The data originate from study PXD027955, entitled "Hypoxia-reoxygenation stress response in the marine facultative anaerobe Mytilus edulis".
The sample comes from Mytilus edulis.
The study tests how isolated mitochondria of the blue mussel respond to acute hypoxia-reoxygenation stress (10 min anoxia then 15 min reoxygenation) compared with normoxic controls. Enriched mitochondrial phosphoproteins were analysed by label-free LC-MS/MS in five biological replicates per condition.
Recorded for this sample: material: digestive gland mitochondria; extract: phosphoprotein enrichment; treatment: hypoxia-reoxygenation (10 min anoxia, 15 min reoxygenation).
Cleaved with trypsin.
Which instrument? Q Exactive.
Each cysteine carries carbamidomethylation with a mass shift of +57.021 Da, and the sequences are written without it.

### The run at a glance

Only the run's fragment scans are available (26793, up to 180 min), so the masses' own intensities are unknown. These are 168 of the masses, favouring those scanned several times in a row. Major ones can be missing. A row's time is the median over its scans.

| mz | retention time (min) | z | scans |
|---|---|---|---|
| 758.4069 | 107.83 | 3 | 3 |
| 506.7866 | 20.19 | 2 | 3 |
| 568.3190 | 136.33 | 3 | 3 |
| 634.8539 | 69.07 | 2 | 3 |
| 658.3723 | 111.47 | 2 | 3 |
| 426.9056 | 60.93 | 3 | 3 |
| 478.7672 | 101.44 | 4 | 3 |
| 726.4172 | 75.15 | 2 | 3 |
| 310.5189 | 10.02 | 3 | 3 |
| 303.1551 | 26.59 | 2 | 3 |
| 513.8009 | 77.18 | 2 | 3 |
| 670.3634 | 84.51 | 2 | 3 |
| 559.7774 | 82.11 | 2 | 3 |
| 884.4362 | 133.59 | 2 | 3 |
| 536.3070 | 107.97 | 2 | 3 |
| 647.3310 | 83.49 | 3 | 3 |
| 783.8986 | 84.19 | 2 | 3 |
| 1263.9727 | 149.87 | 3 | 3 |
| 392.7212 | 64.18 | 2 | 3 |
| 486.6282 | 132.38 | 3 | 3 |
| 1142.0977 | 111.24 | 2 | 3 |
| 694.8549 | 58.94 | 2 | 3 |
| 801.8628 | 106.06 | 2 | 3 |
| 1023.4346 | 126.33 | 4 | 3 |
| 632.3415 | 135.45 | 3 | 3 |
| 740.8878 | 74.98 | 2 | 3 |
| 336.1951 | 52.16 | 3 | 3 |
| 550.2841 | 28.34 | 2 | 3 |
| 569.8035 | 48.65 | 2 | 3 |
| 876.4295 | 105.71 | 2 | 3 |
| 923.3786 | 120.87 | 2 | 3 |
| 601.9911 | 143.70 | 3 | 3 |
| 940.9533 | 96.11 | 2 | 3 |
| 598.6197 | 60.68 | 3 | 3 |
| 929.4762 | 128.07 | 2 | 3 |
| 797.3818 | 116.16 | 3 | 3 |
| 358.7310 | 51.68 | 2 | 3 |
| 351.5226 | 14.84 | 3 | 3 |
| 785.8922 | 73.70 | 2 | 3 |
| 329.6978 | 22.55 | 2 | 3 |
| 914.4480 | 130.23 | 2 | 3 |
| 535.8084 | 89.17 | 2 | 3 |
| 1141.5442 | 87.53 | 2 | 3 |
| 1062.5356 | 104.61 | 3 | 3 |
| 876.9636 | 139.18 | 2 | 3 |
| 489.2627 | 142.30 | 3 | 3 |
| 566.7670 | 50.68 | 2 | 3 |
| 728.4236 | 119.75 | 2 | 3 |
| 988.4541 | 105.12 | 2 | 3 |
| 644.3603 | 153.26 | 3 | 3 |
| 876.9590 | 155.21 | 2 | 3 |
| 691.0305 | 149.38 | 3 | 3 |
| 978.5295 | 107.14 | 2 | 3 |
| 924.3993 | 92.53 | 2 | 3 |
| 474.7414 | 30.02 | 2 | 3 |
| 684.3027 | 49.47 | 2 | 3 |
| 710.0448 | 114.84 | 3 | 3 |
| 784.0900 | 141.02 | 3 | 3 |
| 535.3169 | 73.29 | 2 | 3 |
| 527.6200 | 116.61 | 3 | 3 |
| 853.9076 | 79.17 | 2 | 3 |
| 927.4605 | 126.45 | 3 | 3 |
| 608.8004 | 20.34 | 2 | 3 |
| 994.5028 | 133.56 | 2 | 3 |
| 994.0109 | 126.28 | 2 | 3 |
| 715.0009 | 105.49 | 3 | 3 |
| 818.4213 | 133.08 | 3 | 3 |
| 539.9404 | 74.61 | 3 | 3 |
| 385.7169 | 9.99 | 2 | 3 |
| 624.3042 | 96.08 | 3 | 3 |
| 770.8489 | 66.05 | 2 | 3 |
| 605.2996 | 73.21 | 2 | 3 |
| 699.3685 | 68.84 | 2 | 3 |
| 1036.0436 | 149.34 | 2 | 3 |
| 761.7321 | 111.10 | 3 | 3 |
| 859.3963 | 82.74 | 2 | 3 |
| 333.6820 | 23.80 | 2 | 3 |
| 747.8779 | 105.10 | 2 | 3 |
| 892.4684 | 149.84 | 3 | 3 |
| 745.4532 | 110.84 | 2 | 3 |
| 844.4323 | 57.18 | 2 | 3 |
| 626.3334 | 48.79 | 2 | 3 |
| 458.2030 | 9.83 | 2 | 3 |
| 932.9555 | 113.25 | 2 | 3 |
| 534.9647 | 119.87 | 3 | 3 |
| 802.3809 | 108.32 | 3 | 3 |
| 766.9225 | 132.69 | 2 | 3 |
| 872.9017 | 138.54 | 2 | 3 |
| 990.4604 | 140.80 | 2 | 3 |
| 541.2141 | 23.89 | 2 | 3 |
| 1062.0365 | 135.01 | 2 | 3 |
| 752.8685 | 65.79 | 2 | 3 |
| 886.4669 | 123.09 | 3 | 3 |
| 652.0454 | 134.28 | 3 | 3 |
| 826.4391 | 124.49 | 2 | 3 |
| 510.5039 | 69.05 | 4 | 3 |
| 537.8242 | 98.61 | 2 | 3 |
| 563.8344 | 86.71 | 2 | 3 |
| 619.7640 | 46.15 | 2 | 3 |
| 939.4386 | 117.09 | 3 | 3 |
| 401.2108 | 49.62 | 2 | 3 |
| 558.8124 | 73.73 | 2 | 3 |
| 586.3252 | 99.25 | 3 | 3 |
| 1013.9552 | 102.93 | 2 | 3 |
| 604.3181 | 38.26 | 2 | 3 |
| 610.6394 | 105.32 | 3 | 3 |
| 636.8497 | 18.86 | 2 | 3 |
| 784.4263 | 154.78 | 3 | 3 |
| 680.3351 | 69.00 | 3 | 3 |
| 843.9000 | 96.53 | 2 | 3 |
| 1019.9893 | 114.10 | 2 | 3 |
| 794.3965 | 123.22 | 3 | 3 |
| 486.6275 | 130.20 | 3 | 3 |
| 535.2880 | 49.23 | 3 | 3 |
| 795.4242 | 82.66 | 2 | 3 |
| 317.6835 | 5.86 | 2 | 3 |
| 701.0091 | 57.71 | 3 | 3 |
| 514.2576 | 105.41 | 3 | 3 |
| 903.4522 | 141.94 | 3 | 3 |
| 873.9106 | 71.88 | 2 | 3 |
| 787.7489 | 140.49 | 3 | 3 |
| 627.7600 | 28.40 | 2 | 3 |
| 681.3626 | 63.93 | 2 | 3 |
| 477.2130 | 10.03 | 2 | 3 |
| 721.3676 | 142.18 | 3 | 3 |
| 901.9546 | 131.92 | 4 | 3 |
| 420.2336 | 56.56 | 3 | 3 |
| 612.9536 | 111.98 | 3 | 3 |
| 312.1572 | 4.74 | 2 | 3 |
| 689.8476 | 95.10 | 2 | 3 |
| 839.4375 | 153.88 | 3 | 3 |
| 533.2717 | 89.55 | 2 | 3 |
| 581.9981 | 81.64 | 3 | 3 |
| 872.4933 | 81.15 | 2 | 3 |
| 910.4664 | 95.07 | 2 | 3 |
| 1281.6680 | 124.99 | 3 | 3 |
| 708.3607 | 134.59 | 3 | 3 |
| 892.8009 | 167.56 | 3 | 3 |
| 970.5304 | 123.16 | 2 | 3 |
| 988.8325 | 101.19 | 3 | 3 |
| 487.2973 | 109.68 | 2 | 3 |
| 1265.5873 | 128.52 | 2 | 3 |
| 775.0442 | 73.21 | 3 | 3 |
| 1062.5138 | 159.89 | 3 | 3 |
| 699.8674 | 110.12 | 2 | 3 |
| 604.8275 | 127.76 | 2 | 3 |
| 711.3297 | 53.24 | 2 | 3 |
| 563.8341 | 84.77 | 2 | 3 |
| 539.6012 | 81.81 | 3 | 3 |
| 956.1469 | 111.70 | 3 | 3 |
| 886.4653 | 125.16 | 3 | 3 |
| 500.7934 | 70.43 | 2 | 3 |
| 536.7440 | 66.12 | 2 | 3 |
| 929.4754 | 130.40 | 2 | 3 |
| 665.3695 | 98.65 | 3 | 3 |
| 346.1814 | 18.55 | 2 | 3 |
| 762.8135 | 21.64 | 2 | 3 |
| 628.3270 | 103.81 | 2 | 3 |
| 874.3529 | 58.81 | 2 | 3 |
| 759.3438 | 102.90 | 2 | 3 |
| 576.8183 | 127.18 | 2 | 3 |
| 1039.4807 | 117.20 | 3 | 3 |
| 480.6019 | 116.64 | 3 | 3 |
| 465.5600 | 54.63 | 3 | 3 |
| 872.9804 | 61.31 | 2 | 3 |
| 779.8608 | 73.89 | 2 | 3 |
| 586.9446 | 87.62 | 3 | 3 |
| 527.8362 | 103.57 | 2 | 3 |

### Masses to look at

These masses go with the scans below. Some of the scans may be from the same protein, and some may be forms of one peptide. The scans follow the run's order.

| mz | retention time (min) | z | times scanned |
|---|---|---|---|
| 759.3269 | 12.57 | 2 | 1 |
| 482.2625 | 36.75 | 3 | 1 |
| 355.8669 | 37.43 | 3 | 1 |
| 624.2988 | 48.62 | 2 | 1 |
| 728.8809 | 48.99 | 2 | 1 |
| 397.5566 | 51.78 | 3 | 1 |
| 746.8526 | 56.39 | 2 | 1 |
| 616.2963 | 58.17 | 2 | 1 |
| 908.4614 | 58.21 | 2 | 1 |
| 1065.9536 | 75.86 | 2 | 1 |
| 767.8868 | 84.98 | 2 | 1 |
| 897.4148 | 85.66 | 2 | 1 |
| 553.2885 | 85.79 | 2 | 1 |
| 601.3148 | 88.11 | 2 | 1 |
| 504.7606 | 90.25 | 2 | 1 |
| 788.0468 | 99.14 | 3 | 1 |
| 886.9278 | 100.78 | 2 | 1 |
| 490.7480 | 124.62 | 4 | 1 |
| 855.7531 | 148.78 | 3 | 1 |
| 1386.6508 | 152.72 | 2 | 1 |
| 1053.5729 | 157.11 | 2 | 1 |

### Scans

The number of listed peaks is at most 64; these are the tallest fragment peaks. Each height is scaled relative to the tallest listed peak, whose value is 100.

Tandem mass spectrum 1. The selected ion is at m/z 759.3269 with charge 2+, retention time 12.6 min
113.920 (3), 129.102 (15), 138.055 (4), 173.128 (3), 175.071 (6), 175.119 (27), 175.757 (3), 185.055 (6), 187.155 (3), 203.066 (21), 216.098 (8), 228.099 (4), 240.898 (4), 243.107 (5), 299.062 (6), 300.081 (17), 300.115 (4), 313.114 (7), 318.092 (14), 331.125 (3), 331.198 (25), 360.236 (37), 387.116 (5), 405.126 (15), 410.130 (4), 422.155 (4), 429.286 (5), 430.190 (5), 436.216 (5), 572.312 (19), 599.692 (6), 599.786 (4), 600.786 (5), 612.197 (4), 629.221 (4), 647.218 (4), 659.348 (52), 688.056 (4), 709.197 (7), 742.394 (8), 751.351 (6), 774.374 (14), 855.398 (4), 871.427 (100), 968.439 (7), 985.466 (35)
Possible peptides:
  DSDSQNPDSPDGKR [confident, 99%]
Peak assignments:
| m/z | ion |
|---|---|
| 175.119 | y1 +R |
| 360.236 | y3 +GK |
| 572.312 | y5 +PD |
| 659.348 | y6 +S |
| 774.374 | y7 +D |
| 871.427 | y8 +P |
| 436.216 | y8^2 |
| 985.466 | y9 +N |
| 600.786 | y11^2 +SQ |
| 203.066 | b2 +DS |
| 318.092 | b3 +D |
| 405.126 | b4 +S |
| 647.218 | b6 +QN |
| 968.439 | y9-NH3 |
| 185.055 | b2-H2O |
| 300.081 | b3-H2O |
| 387.116 | b4-H2O |
| 629.221 | b6-H2O |
| 175.071 | a2 |
| 216.098 | SQ internal |
| 243.107 | QN internal |
| 313.114 | DSQ-H2O internal |
| 331.125 | DSQ internal |

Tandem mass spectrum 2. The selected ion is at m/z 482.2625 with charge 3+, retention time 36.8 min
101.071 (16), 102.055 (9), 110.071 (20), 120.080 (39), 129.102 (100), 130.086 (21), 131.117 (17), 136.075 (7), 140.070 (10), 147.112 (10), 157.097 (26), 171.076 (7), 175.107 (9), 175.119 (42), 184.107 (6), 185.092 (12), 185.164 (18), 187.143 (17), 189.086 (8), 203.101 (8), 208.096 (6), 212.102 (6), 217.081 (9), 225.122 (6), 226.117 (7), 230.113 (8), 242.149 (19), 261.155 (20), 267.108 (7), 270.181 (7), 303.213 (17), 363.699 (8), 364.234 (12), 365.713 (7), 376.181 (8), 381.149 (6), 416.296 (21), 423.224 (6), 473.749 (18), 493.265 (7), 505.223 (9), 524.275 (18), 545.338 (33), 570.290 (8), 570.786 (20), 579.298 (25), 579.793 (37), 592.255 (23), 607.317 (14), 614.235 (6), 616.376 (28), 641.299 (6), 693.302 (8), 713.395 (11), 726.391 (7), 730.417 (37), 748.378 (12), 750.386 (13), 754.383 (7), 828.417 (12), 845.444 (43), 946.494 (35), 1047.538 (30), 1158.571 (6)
Possible peptides:
  GVIQTTDNAEIKR [confident, 99%]
Peak assignments:
| m/z | ion |
|---|---|
| 175.119 | y1 +R |
| 303.213 | y2 +K |
| 416.296 | y3 +I |
| 545.338 | y4 +E |
| 616.376 | y5 +A |
| 730.417 | y6 +N |
| 365.713 | y6^2 |
| 845.444 | y7 +D |
| 423.224 | y7^2 |
| 946.494 | y8 +T |
| 473.749 | y8^2 |
| 1047.538 | y9 +T |
| 524.275 | y9^2 |
| 157.097 | b2 +GV |
| 270.181 | b3 +I |
| 713.395 | y6-NH3 |
| 828.417 | y7-NH3 |
| 1158.571 | y10-NH3 |
| 579.298 | y10-H2O^2 |
| 579.793 | y10-NH3^2 |
| 129.102 | a2 |
| 175.107 | TT-CO internal |
| 185.092 | TT-H2O internal |
| 189.086 | TD-CO internal |
| 203.101 | TT internal |
| 212.102 | QT-H2O internal |
| 217.081 | TD internal |
| 230.113 | QT internal |
| 242.149 | IQ internal |
| 101.071 | immonium Q |
| 102.055 | immonium E |
Probably co-isolated: IIHEGGFTSEDNK, 3+, precursor 482.90. Ions: y1 147.112, y2 261.155, b3 364.234, y3 376.181, y4 505.223, y5 592.255, b6 607.317, y6 693.302, b7 754.383

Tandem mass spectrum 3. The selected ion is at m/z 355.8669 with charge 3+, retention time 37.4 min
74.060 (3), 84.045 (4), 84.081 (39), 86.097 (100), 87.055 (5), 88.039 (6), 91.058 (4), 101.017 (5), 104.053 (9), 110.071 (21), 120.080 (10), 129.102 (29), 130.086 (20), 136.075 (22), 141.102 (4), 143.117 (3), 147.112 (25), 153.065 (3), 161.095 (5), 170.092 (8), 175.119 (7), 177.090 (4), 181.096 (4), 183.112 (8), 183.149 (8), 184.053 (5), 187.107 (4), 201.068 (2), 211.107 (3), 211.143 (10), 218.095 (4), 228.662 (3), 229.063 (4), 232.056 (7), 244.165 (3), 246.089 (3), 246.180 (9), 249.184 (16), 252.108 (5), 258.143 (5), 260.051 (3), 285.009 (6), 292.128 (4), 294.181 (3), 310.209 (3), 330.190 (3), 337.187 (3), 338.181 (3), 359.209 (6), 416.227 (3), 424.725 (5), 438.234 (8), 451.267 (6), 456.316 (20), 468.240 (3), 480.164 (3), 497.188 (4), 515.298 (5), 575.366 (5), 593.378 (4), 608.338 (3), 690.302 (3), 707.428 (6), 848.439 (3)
Possible peptides:
  LNMNHPLVK [confident, 99%]
Peak assignments:
| m/z | ion |
|---|---|
| 147.112 | y1 +K |
| 74.060 | y1^2 |
| 246.180 | y2 +V |
| 456.316 | y4 +PL |
| 228.662 | y4^2 |
| 593.378 | y5 +H |
| 129.102 | y1-H2O |
| 130.086 | y1-NH3 |
| 468.240 | y8-NH3^2 |
| 211.107 | b2-NH3 |
| 690.302 | b6-NH3 |
| 183.149 | PL-CO internal |
| 211.143 | PL internal |
| 218.095 | NM-CO internal |
| 246.089 | NM internal |
| 252.108 | NH internal |
| 310.209 | PLV internal |
| 497.188 | NMNH internal |
| 84.081 | immonium K-NH3 |
| 86.097 | immonium L/I |
| 87.055 | immonium N |
| 104.053 | immonium M |
| 110.071 | immonium H |

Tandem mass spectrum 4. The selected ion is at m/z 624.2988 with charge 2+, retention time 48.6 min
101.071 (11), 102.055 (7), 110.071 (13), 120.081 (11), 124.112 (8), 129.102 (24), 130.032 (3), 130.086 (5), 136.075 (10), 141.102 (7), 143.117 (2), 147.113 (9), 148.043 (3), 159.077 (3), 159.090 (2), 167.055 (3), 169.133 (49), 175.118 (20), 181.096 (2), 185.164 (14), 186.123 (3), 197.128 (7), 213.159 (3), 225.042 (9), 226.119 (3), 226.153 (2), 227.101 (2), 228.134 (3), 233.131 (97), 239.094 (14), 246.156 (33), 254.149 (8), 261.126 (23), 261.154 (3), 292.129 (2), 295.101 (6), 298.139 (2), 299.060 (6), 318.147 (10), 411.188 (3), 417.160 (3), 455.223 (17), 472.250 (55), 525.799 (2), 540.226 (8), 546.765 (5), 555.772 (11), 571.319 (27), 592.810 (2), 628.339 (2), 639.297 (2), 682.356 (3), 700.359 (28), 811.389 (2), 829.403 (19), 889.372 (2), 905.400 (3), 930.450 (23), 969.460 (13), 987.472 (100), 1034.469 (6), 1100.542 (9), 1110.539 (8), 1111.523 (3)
Possible peptides:
  M(ox)IGTEEVPEAR [confident, 99%]
Peak assignments:
| m/z | ion |
|---|---|
| 175.118 | y1 +R |
| 246.156 | y2 +A |
| 472.250 | y4 +PE |
| 571.319 | y5 +V |
| 700.359 | y6 +E |
| 829.403 | y7 +E |
| 930.450 | y8 +T |
| 987.472 | y9 +G |
| 261.126 | b2 +M(ox)I |
| 318.147 | b3 +G |
| 455.223 | y4-NH3 |
| 682.356 | y6-H2O |
| 811.389 | y7-H2O |
| 969.460 | y9-H2O |
| 197.128 | b2-CH4SO |
| 254.149 | b3-CH4SO |
| 233.131 | a2 |
| 159.077 | GT internal |
| 227.101 | PE internal |
| 298.139 | PEA internal |
| 417.160 | GTEE internal |
| 102.055 | immonium E |

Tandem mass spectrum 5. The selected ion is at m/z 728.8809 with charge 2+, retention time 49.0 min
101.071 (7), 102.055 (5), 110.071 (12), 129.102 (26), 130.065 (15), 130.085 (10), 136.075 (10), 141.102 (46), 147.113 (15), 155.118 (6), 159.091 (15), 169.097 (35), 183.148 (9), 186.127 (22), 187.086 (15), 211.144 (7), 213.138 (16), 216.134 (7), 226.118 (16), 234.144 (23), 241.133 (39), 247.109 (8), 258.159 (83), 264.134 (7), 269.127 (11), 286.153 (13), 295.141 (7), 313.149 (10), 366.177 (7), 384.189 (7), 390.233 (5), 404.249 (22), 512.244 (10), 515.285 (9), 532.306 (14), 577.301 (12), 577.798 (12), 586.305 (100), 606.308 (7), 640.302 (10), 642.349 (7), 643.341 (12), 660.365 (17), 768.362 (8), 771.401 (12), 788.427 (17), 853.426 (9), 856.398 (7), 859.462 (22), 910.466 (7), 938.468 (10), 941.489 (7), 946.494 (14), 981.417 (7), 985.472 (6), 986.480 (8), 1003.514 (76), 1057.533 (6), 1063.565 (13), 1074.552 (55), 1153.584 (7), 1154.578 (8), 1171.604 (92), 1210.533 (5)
Possible peptides:
  WVPAGSAQQQGLSK [confident, 99%]
Peak assignments:
| m/z | ion |
|---|---|
| 147.113 | y1 +K |
| 234.144 | y2 +S |
| 404.249 | y4 +GL |
| 532.306 | y5 +Q |
| 660.365 | y6 +Q |
| 788.427 | y7 +Q |
| 859.462 | y8 +A |
| 946.494 | y9 +S |
| 1003.514 | y10 +G |
| 1074.552 | y11 +A |
| 1171.604 | y12 +P |
| 586.305 | y12^2 |
| 286.153 | b2 +WV |
| 129.102 | y1-H2O |
| 130.085 | y1-NH3 |
| 216.134 | y2-H2O |
| 515.285 | y5-NH3 |
| 643.341 | y6-NH3 |
| 771.401 | y7-NH3 |
| 986.480 | y10-NH3 |
| 1057.533 | y11-NH3 |
| 1153.584 | y12-H2O |
| 1154.578 | y12-NH3 |
| 577.301 | y12-H2O^2 |
| 577.798 | y12-NH3^2 |
| 258.159 | a2 |
| 141.102 | PA-CO internal |
| 169.097 | PA internal |
| 226.118 | PAG internal |
| 313.149 | PAGS internal |
| 384.189 | PAGSA internal |
| 512.244 | PAGSAQ internal |
| 101.071 | immonium Q |
| 159.091 | immonium W |

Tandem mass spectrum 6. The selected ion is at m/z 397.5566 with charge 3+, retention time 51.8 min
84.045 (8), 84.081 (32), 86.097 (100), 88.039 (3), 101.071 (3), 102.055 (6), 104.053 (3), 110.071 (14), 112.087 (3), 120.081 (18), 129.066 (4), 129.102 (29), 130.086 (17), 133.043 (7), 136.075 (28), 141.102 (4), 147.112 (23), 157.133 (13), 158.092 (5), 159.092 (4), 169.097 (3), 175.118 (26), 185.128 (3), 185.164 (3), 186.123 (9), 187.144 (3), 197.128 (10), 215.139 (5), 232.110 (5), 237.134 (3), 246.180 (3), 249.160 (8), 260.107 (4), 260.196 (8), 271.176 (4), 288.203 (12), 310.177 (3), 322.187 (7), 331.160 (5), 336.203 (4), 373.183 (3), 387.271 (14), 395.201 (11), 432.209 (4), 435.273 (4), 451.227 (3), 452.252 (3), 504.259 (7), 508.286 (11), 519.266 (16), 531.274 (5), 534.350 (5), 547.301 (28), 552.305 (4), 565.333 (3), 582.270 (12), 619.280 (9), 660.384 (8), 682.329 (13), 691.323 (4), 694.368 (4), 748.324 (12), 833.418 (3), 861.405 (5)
Possible peptides:
  SKDTVLCVIR [confident, 99%]
Peak assignments:
| m/z | ion |
|---|---|
| 175.118 | y1 +R |
| 288.203 | y2 +I |
| 387.271 | y3 +V |
| 547.301 | y4 +C |
| 660.384 | y5 +L |
| 331.160 | b3 +SKD |
| 432.209 | b4 +T |
| 531.274 | b5 +V |
| 158.092 | y1-NH3 |
| 271.176 | y2-NH3 |
| 84.081 | immonium K-NH3 |
| 86.097 | immonium L/I |
| 88.039 | immonium D |
| 112.087 | immonium R-NH3 |
| 133.043 | immonium C(cam) |

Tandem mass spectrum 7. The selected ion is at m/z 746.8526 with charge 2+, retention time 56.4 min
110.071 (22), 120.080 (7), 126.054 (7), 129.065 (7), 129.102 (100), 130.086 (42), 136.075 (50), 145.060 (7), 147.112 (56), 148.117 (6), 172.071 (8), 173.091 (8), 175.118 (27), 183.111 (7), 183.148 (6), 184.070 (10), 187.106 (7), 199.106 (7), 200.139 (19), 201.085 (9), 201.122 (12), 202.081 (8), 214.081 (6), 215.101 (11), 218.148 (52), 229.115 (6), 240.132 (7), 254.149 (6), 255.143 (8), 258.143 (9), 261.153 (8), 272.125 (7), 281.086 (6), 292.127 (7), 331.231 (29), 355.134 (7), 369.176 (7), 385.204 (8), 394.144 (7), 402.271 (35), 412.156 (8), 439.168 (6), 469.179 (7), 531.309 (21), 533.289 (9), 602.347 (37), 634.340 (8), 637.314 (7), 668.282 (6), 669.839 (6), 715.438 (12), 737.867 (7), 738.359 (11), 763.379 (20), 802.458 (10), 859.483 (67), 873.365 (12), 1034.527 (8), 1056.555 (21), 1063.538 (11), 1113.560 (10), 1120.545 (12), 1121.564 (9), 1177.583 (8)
Possible peptides:
  SGGGGGGGM(ox)GSLAEALAK [probable, 90%]
Peak assignments:
| m/z | ion |
|---|---|
| 147.112 | y1 +K |
| 218.148 | y2 +A |
| 331.231 | y3 +L |
| 402.271 | y4 +A |
| 531.309 | y5 +E |
| 602.347 | y6 +A |
| 715.438 | y7 +L |
| 802.458 | y8 +S |
| 859.483 | y9 +G |
| 1063.538 | y11 +GM(ox) |
| 1177.583 | y13 +GG |
| 145.060 | b2 +SG |
| 202.081 | b3 +G |
| 129.102 | y1-H2O |
| 130.086 | y1-NH3 |
| 200.139 | y2-H2O |
| 201.122 | y2-NH3 |
| 1056.555 | y12-CH4SO |
| 637.314 | y15-H2O^2 |
| 184.070 | b3-H2O |
| 355.134 | b6-H2O |
| 412.156 | b7-H2O |
| 469.179 | b8-H2O |
| 172.071 | GGG internal |
| 173.091 | AE-CO internal |
| 201.085 | AE internal |
| 240.132 | GSL-H2O internal |
| 258.143 | GSL internal |
| 272.125 | AEA internal |
| 385.204 | LAEA internal |
| 148.117 | y1 iso1 |

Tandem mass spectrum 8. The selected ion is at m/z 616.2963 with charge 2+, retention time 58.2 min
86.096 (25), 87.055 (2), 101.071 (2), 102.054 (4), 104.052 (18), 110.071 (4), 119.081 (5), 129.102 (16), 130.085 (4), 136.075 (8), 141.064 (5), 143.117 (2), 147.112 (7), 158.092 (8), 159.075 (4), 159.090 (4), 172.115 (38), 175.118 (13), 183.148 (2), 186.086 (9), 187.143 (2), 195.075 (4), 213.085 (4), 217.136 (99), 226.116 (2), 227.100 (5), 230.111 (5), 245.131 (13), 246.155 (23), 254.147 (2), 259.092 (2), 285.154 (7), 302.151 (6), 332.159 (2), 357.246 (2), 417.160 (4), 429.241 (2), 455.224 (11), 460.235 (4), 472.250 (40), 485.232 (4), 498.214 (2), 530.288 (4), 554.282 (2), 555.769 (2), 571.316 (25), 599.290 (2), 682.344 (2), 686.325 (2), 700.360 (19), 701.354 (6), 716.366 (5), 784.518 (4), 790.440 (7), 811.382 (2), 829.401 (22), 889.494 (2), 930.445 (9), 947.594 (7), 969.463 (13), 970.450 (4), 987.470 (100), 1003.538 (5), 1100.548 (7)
Against scan 4, the neutral mass is about 16.01 Da lighter. Recurring here: scan 4's y1, y2, y4, y5, y6, y7, y8 and y9. Moved by the same mass: scan 4's b3 to 302.151.
Possible peptides:
  MIGTEEVPEAR [probable, 90%]
Peak assignments:
| m/z | ion |
|---|---|
| 175.118 | y1 +R |
| 246.155 | y2 +A |
| 472.250 | y4 +PE |
| 571.316 | y5 +V |
| 700.360 | y6 +E |
| 829.401 | y7 +E |
| 930.445 | y8 +T |
| 987.470 | y9 +G |
| 1100.548 | y10 +I |
| 245.131 | b2 +MI |
| 302.151 | b3 +G |
| 158.092 | y1-NH3 |
| 455.224 | y4-NH3 |
| 682.344 | y6-H2O |
| 811.382 | y7-H2O |
| 969.463 | y9-H2O |
| 970.450 | y9-NH3 |
| 485.232 | y9-H2O^2 |
| 217.136 | a2 |
| 141.064 | GT-H2O internal |
| 159.075 | GT internal |
| 227.100 | PE internal |
| 259.092 | EE internal |
| 417.160 | GTEE internal |
| 86.096 | immonium L/I |
| 102.054 | immonium E |
| 104.052 | immonium M |

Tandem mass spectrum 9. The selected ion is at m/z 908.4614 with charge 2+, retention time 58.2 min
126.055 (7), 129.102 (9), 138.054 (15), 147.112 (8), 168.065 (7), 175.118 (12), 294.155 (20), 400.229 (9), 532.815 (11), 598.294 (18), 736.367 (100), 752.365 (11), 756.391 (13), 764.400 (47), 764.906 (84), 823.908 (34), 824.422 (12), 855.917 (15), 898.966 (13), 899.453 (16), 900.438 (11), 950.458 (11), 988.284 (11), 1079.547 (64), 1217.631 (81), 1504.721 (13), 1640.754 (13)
Possible peptides: not identified

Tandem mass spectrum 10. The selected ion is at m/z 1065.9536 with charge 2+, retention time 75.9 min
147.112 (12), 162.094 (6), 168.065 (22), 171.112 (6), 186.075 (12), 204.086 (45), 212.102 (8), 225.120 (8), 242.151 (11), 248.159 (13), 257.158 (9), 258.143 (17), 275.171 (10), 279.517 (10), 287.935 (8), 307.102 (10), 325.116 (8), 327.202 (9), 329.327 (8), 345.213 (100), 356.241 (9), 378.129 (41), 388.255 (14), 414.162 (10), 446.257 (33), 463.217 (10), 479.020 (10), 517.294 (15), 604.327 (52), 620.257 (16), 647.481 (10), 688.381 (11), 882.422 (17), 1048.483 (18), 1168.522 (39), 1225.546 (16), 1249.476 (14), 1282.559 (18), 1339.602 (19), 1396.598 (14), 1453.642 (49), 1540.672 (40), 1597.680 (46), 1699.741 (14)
Possible peptides:
  GSNSSTGSGGGGGGGGDFMSELQK [confident, 99%]
Peak assignments:
| m/z | ion |
|---|---|
| 147.112 | y1 +K |
| 275.171 | y2 +Q |
| 388.255 | y3 +L |
| 517.294 | y4 +E |
| 604.327 | y5 +S |
| 882.422 | y7 +FM |
| 1168.522 | y11 |
| 1225.546 | y12 +G |
| 1282.559 | y13 +G |
| 1339.602 | y14 +G |
| 1396.598 | y15 +G |
| 1453.642 | y16 +G |
| 1540.672 | y17 +S |
| 1597.680 | y18 +G |
| 1249.476 | b17 |
| 257.158 | y2-H2O |
| 258.143 | y2-NH3 |
| 242.151 | LQ internal |

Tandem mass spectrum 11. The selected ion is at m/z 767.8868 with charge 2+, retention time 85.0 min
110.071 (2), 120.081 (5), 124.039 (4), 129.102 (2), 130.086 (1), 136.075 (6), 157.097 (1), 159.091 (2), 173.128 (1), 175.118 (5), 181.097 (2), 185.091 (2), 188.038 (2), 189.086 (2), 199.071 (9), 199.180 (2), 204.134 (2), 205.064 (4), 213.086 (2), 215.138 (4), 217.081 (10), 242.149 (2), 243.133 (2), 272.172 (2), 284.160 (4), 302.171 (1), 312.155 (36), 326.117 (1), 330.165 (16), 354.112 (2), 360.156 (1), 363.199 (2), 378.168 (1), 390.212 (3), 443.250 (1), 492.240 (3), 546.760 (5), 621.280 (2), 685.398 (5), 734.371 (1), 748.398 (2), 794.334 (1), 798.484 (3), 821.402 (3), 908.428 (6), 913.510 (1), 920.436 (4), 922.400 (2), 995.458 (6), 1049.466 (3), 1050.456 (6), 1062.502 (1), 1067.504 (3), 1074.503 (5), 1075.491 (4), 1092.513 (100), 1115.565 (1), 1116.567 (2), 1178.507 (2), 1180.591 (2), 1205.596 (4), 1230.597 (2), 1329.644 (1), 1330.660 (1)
Possible peptides:
  DTLIPSSSLEESTR [confident, 99%]
Peak assignments:
| m/z | ion |
|---|---|
| 175.118 | y1 +R |
| 363.199 | y3 +ST |
| 492.240 | y4 +E |
| 621.280 | y5 +E |
| 734.371 | y6 +L |
| 821.402 | y7 +S |
| 908.428 | y8 +S |
| 995.458 | y9 +S |
| 1092.513 | y10 +P |
| 546.760 | y10^2 |
| 1205.596 | y11 +I |
| 217.081 | b2 +DT |
| 330.165 | b3 +L |
| 443.250 | b4 +I |
| 1074.503 | y10-H2O |
| 1075.491 | y10-NH3 |
| 199.071 | b2-H2O |
| 312.155 | b3-H2O |
| 189.086 | a2 |
| 302.171 | a3 |
| 157.097 | PS-CO internal |
| 185.091 | PS internal |
| 215.138 | TL internal |
| 243.133 | LE internal |

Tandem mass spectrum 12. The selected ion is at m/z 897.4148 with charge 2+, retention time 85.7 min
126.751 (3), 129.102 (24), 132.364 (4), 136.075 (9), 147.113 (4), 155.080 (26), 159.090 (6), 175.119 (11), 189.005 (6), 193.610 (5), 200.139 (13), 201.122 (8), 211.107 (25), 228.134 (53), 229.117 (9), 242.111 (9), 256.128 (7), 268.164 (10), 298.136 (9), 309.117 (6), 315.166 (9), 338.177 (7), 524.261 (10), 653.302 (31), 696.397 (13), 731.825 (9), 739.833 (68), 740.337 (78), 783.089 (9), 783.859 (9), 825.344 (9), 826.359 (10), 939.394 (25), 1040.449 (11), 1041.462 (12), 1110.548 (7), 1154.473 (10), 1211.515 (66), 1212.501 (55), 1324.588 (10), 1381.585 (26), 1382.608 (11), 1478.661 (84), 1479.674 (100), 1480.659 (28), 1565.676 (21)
Possible peptides:
  DLSPGLGNTNGDEWYR [probable, 90%]
Peak assignments:
| m/z | ion |
|---|---|
| 175.119 | y1 +R |
| 338.177 | y2 +Y |
| 524.261 | y3 +W |
| 653.302 | y4 +E |
| 825.344 | y6 +GD |
| 939.394 | y7 +N |
| 1040.449 | y8 +T |
| 1154.473 | y9 +N |
| 1211.515 | y10 +G |
| 1324.588 | y11 +L |
| 1478.661 | y13 +PG |
| 739.833 | y13^2 |
| 1565.676 | y14 +S |
| 229.117 | b2 +DL |
| 211.107 | b2-H2O |
| 298.136 | b3-H2O |
| 201.122 | a2 |
| 155.080 | PG internal |
| 228.134 | GLG internal |
| 242.111 | SPG internal |
| 268.164 | PGL internal |
| 136.075 | immonium Y |
| 159.090 | immonium W |
| 740.337 | y13^2 iso1 |
| 1041.462 | y8 iso1 |
| 1479.674 | y13 iso1 |

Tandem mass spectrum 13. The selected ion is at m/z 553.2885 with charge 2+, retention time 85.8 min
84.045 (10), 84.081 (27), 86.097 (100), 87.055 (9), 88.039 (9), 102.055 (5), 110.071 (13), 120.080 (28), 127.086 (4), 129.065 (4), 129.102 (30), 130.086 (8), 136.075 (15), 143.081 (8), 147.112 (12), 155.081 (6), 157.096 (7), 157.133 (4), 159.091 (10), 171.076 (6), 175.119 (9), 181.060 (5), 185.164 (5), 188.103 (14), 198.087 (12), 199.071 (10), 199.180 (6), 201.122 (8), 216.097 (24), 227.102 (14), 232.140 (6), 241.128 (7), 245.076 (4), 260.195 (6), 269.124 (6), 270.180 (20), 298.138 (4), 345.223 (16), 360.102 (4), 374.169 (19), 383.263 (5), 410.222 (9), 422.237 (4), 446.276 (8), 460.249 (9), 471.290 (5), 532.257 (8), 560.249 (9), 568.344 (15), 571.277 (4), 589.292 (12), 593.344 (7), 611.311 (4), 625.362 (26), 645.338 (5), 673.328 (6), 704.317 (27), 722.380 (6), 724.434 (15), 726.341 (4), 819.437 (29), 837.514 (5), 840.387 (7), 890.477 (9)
Possible peptides:
  NTAPEFWLK [confident, 99%]
Peak assignments:
| m/z | ion |
|---|---|
| 147.112 | y1 +K |
| 260.195 | y2 +L |
| 446.276 | y3 +W |
| 593.344 | y4 +F |
| 722.380 | y5 +E |
| 819.437 | y6 +P |
| 410.222 | y6^2 |
| 890.477 | y7 +A |
| 216.097 | b2 +NT |
| 129.102 | y1-H2O |
| 130.086 | y1-NH3 |
| 198.087 | b2-H2O |
| 199.071 | b2-NH3 |
| 269.124 | b3-H2O |
| 87.055 | a1 |
| 188.103 | a2 |
| 227.102 | PE internal |
| 298.138 | APE internal |
| 374.169 | PEF internal |
| 560.249 | PEFW internal |
| 673.328 | PEFWL internal |
| 84.045 | immonium E-H2O |
| 84.081 | immonium K-NH3 |
| 86.097 | immonium L/I |
| 102.055 | immonium E |
| 120.080 | immonium F |
| 159.091 | immonium W |

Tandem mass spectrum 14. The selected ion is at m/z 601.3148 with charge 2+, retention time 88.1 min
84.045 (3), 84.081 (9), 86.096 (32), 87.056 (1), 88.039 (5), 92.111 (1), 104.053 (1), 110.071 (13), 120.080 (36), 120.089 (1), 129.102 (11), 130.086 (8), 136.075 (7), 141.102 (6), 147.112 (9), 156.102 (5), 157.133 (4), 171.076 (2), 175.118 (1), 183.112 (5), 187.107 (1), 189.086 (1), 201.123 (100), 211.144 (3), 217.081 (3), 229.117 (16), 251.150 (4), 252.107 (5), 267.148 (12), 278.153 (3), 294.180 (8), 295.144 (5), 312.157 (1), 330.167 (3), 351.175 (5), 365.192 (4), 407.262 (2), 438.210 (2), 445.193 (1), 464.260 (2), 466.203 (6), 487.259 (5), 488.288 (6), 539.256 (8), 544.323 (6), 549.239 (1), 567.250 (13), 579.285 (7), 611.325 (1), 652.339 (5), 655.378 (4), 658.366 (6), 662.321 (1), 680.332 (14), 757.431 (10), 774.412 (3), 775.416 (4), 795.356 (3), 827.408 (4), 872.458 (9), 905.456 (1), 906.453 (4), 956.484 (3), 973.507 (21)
Possible peptides:
  DITDVNHIFK [confident, 99%]
Peak assignments:
| m/z | ion |
|---|---|
| 147.112 | y1 +K |
| 294.180 | y2 +F |
| 407.262 | y3 +I |
| 544.323 | y4 +H |
| 658.366 | y5 +N |
| 757.431 | y6 +V |
| 872.458 | y7 +D |
| 973.507 | y8 +T |
| 487.259 | y8^2 |
| 229.117 | b2 +DI |
| 330.167 | b3 +T |
| 445.193 | b4 +D |
| 795.356 | b7 +VNH |
| 129.102 | y1-H2O |
| 130.086 | y1-NH3 |
| 956.484 | y8-NH3 |
| 312.157 | b3-H2O |
| 88.039 | a1 |
| 201.123 | a2 |
| 189.086 | TD-CO internal |
| 217.081 | TD internal |
| 251.150 | HI internal |
| 252.107 | NH internal |
| 351.175 | VNH internal |
| 365.192 | NHI internal |
| 464.260 | VNHI internal |
| 466.203 | DVNH internal |
| 84.081 | immonium K-NH3 |
| 86.096 | immonium L/I |
| 87.056 | immonium N |
| 110.071 | immonium H |
| 120.080 | immonium F |

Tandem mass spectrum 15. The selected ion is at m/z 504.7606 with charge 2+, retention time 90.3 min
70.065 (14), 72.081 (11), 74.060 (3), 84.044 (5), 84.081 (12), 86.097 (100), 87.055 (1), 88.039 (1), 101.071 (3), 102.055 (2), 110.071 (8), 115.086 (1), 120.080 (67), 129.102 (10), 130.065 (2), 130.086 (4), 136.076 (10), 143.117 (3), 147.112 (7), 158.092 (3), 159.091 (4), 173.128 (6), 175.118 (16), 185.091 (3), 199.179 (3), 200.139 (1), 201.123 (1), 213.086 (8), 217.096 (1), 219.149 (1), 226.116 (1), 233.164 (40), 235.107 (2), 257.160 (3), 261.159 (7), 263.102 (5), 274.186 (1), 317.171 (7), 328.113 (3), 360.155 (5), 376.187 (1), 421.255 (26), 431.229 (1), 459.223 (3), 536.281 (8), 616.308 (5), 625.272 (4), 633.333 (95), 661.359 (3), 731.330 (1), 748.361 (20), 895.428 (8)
Possible peptides:
  LFDPDFVR [confident, 99%]
Peak assignments:
| m/z | ion |
|---|---|
| 175.118 | y1 +R |
| 274.186 | y2 +V |
| 421.255 | y3 +F |
| 536.281 | y4 +D |
| 633.333 | y5 +P |
| 317.171 | y5^2 |
| 748.361 | y6 +D |
| 895.428 | y7 +F |
| 261.159 | b2 +LF |
| 376.187 | b3 +D |
| 158.092 | y1-NH3 |
| 257.160 | y2-NH3 |
| 616.308 | y5-NH3 |
| 731.330 | y6-NH3 |
| 233.164 | a2 |
| 185.091 | DP-CO internal |
| 213.086 | DP internal |
| 235.107 | FD-CO internal |
| 263.102 | FD internal |
| 328.113 | DPD internal |
| 360.155 | FDP internal |
| 459.223 | PDFV internal |
| 70.065 | immonium P |
| 72.081 | immonium V |
| 86.097 | immonium L/I |
| 88.039 | immonium D |
| 120.080 | immonium F |

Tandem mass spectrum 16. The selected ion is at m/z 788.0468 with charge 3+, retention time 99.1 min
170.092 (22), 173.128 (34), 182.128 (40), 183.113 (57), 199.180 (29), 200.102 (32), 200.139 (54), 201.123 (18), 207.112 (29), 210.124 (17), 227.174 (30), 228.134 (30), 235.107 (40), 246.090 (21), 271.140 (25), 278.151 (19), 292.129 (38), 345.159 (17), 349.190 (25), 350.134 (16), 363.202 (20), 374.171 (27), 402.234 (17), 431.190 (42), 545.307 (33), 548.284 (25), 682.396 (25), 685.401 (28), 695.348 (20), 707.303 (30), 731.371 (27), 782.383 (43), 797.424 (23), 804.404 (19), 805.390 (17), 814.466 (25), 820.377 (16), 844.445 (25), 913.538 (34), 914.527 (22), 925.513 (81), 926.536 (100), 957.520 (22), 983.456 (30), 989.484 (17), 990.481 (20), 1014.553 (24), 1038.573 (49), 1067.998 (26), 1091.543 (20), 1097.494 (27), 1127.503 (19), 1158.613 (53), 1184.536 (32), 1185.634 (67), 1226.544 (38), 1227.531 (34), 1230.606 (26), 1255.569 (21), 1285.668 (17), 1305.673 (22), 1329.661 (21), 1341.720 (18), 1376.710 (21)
Possible peptides:
  QVYGLNFANKEDAESFAQAMK selected as M+1 [probable, 90%]
Peak assignments:
| m/z | ion |
|---|---|
| 278.151 | y2 +MK |
| 349.190 | y3 +A |
| 548.284 | y5 +AQ |
| 695.348 | y6 +F |
| 782.383 | y7 +S |
| 1097.494 | y10 +DAE |
| 1226.544 | y11 +E |
| 228.134 | b2 +QV |
| 210.124 | b2-H2O |
| 374.171 | b3-NH3 |
| 431.190 | b4-NH3 |
| 804.404 | b7-H2O |
| 805.390 | b7-NH3 |
| 989.484 | b9-H2O |
| 990.481 | b9-NH3 |
| 200.139 | a2 |
| 363.202 | a3 |
| 271.140 | AQA internal |

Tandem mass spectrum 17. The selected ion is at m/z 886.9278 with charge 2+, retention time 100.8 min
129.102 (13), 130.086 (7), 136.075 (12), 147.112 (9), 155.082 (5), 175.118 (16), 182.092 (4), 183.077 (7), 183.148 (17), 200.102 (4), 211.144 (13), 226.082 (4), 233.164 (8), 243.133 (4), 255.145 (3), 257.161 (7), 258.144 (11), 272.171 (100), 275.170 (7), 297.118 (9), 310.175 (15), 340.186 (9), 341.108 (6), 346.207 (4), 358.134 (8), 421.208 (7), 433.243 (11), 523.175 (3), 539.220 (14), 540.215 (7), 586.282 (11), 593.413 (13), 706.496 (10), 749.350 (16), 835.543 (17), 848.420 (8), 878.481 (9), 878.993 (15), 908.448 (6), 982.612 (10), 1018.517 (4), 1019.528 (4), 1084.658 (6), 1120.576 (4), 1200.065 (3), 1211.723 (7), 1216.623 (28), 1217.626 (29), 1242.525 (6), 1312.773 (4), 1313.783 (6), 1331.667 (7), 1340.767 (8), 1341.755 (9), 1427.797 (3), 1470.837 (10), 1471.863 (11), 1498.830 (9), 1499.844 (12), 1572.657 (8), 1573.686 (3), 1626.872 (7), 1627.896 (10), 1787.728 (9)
Possible peptides:
  QANQDPTGLVYFEYK [confident, 99%]
Peak assignments:
| m/z | ion |
|---|---|
| 147.112 | y1 +K |
| 310.175 | y2 +Y |
| 586.282 | y4 +FE |
| 749.350 | y5 +Y |
| 848.420 | y6 +V |
| 1018.517 | y8 +GL |
| 1216.623 | y10 +PT |
| 1331.667 | y11 +D |
| 200.102 | b2 +QA |
| 129.102 | y1-H2O |
| 130.086 | y1-NH3 |
| 421.208 | y3-H2O |
| 182.092 | b2-H2O |
| 183.077 | b2-NH3 |
| 297.118 | b3-NH3 |
| 539.220 | b5-H2O |
| 358.134 | NQD internal |
| 433.243 | GLVY internal |
| 136.075 | immonium Y |
| 1019.528 | y8 iso1 |
| 1217.626 | y10 iso1 |

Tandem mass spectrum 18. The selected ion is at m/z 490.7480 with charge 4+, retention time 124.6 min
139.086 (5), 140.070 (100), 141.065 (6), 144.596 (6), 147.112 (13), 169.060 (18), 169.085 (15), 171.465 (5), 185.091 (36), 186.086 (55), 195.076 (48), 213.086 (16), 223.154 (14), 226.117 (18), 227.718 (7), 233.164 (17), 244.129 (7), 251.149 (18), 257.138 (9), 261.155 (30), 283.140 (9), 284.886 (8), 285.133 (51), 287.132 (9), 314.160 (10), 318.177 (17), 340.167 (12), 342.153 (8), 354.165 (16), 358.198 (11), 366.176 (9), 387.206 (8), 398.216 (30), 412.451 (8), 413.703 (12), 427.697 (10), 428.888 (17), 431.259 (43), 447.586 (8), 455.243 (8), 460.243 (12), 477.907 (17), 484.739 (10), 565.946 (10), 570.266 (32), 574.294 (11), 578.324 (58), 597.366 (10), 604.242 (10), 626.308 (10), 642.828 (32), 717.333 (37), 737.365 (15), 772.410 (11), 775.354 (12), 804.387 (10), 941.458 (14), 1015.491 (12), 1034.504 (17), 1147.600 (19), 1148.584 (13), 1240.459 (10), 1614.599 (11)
Possible peptides:
  ETGQLFHIDFGHFLGNK [confident, 99%]
Peak assignments:
| m/z | ion |
|---|---|
| 147.112 | y1 +K |
| 261.155 | y2 +N |
| 318.177 | y3 +G |
| 431.259 | y4 +L |
| 578.324 | y5 +F |
| 358.198 | y6^2 +H |
| 772.410 | y7 +G |
| 460.243 | y8^2 +F |
| 1034.504 | y9 +D |
| 574.294 | y10^2 +I |
| 642.828 | y11^2 +H |
| 428.888 | y11^3 |
| 477.907 | y12^3 +F |
| 244.129 | y2-NH3 |
| 213.086 | b2-H2O |
| 287.132 | TGQ internal |
| 342.153 | FGH internal |
| 366.176 | HID internal |
| 398.216 | LFH internal |
| 455.243 | GHFL internal |

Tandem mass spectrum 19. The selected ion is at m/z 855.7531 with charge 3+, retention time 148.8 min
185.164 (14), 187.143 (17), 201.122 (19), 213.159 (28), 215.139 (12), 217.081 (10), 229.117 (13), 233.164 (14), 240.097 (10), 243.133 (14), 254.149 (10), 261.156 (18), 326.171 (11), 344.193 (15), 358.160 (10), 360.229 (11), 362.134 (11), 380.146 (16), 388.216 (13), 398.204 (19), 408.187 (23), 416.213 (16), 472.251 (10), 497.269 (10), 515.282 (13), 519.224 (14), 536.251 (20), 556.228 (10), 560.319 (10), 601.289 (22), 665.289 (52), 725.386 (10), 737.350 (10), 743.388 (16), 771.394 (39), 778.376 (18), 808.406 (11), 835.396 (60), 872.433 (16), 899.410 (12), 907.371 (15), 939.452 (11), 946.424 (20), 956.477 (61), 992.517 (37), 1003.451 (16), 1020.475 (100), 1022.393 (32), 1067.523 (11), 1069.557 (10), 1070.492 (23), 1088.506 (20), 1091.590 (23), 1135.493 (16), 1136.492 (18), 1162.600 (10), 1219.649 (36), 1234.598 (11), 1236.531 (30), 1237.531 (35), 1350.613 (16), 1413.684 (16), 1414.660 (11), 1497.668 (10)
Possible peptides:
  AGSSLVDLESELETIGQGIEQM(ox)NK selected as M+1 [confident, 99%]
Peak assignments:
| m/z | ion |
|---|---|
| 261.156 | y2 +NK |
| 408.187 | y3 +M(ox) |
| 536.251 | y4 +Q |
| 665.289 | y5 +E |
| 778.376 | y6 +I |
| 835.396 | y7 +G |
| 1020.475 | y9 +GQ |
| 1234.598 | y11 +TI |
| 416.213 | b5 |
| 515.282 | b6 +V |
| 743.388 | b8 +DL |
| 872.433 | b9 +E |
| 1088.506 | b11 +SE |
| 344.193 | y3-CH4SO |
| 472.251 | y4-CH4SO |
| 519.224 | y4-NH3 |
| 601.289 | y5-CH4SO |
| 771.394 | y7-CH4SO |
| 946.424 | y8-NH3 |
| 956.477 | y9-CH4SO |
| 1003.451 | y9-NH3 |
| 1069.557 | y10-CH4SO |
| 398.204 | b5-H2O |
| 497.269 | b6-H2O |
| 725.386 | b8-H2O |
| 1070.492 | b11-H2O |
| 1413.684 | b14-H2O |
| 388.216 | a5 |
| 185.164 | LV-CO internal |
| 187.143 | TI-CO internal |
| 201.122 | SL internal |
| 213.159 | LV internal |
| 215.139 | TI internal |
| 217.081 | ES internal |
| 229.117 | DL internal |
| 243.133 | LE internal |
| 358.160 | DLE internal |

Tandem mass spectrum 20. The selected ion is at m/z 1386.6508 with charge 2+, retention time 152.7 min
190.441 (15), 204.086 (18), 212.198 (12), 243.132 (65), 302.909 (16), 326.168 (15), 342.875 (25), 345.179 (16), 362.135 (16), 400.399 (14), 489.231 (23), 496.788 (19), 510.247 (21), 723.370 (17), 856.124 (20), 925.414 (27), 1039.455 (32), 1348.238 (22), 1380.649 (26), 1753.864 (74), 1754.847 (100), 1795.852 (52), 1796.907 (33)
Possible peptides:
  IEYSTYDFPLYDLLNSNDVFESK [probable, 90%]
Peak assignments:
| m/z | ion |
|---|---|
| 510.247 | y4 |
| 925.414 | y8 |
| 1039.455 | y9 +N |
| 1380.649 | y12 +DLL |
| 1753.864 | y15 +PLY |
| 243.132 | b2 +IE |
| 345.179 | y3-H2O |
| 489.231 | PLYD internal |

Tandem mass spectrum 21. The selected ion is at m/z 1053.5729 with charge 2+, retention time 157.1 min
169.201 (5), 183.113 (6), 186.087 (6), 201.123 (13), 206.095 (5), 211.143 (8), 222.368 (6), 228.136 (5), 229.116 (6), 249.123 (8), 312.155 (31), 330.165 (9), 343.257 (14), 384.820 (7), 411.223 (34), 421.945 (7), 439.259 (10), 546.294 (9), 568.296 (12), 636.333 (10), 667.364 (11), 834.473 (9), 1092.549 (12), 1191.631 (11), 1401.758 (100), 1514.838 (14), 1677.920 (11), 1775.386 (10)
Possible peptides:
  EVTVYLPLVEEVVNDFIK [confident, 99%]
Peak assignments:
| m/z | ion |
|---|---|
| 636.333 | y5 |
| 834.473 | y7 +VV |
| 1092.549 | y9 +EE |
| 1191.631 | y10 +V |
| 1401.758 | y12 +PL |
| 1514.838 | y13 +L |
| 1677.920 | y14 +Y |
| 229.116 | b2 +EV |
| 330.165 | b3 +T |
| 312.155 | b3-H2O |
| 411.223 | b4-H2O |
| 201.123 | a2 |
| 211.143 | LP internal |
| 568.296 | PLVEE internal |
| 667.364 | PLVEEV internal |

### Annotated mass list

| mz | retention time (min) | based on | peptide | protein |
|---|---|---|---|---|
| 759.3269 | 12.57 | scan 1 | DSDSQNPDSPDGKR | Coatomer subunit alpha (A0A8S3T263) |
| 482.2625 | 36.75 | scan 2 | GVIQTTDNAEIKR | Gasdermin pore forming domain-containing protein (A0A8S3PQT0) |
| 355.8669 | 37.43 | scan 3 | LNMNHPLVK | Gasdermin pore forming domain-containing protein (A0A8S3PQT0) |
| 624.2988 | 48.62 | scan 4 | M(ox)IGTEEVPEAR | DAB2 (A0A8S3PY17) |
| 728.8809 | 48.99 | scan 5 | WVPAGSAQQQGLSK | ENAH (A0A8S3R2S3) |
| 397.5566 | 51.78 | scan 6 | SKDTVLCVIR | Gasdermin pore forming domain-containing protein (A0A8S3PQT0) |
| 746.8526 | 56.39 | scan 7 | SGGGGGGGM(ox)GSLAEALAK | ENAH (A0A8S3R2S3) |
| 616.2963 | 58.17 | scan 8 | MIGTEEVPEAR | DAB2 (A0A8S3PY17) |
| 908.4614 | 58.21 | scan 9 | unknown | - |
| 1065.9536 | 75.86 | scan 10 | GSNSSTGSGGGGGGGGDFMSELQK | ENAH (A0A8S3R2S3) |
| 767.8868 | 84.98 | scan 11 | DTLIPSSSLEESTR | Gasdermin pore forming domain-containing protein (A0A8S3PQT0) |
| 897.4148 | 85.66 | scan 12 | DLSPGLGNTNGDEWYR | CYP49A (A0A8S3QHD5) |
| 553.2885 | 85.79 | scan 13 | NTAPEFWLK | PIK3CA_B_D (A0A8S3V4B9) |
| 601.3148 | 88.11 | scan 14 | DITDVNHIFK | STX7 (A0A8S3PSF1) |
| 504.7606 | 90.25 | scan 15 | LFDPDFVR | CYP49A (A0A8S3QHD5) |
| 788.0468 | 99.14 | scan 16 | QVYGLNFANKEDAESFAQAMK selected as M+1 | ENAH (A0A8S3R2S3) |
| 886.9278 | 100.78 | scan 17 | QANQDPTGLVYFEYK | PIK3CA_B_D (A0A8S3V4B9) |
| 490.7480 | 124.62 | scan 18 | ETGQLFHIDFGHFLGNK | PIK3CA_B_D (A0A8S3V4B9) |
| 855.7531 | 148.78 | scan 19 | AGSSLVDLESELETIGQGIEQM(ox)NK selected as M+1 | DAB2 (A0A8S3PY17) |
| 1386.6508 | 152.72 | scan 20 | IEYSTYDFPLYDLLNSNDVFESK | Gasdermin pore forming domain-containing protein (A0A8S3PQT0) |
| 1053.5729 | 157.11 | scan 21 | EVTVYLPLVEEVVNDFIK | CYP49A (A0A8S3QHD5) |

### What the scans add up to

- Scans 2, 3, 6, 11 and 20: 5 peptides of Gasdermin pore forming domain-containing protein (MEDL_1175, A0A8S3PQT0). These scans cover residues 40-53, 74-96, 165-173 and 178-200 of its 489 residues.
- Scans 4, 8 and 19: 2 peptides of DAB2 (MEDL_3082, A0A8S3PY17). These scans cover residues 68-78 and 258-281 of its 864 residues.
- Scans 5, 7, 10 and 16: 4 peptides of ENAH (MEDL_17985, A0A8S3R2S3). These scans cover residues 26-39, 90-110, 261-278 and 306-329 of its 440 residues.
- Scans 12, 15 and 21: 3 peptides of CYP49A (MEDL_9926, A0A8S3QHD5). These scans cover residues 110-117, 144-159 and 173-190 of its 524 residues.
- Scans 13, 17 and 18: 3 peptides of PIK3CA_B_D (MEDL_61433, A0A8S3V4B9). These scans cover residues 160-174, 275-283 and 945-961 of its 1081 residues.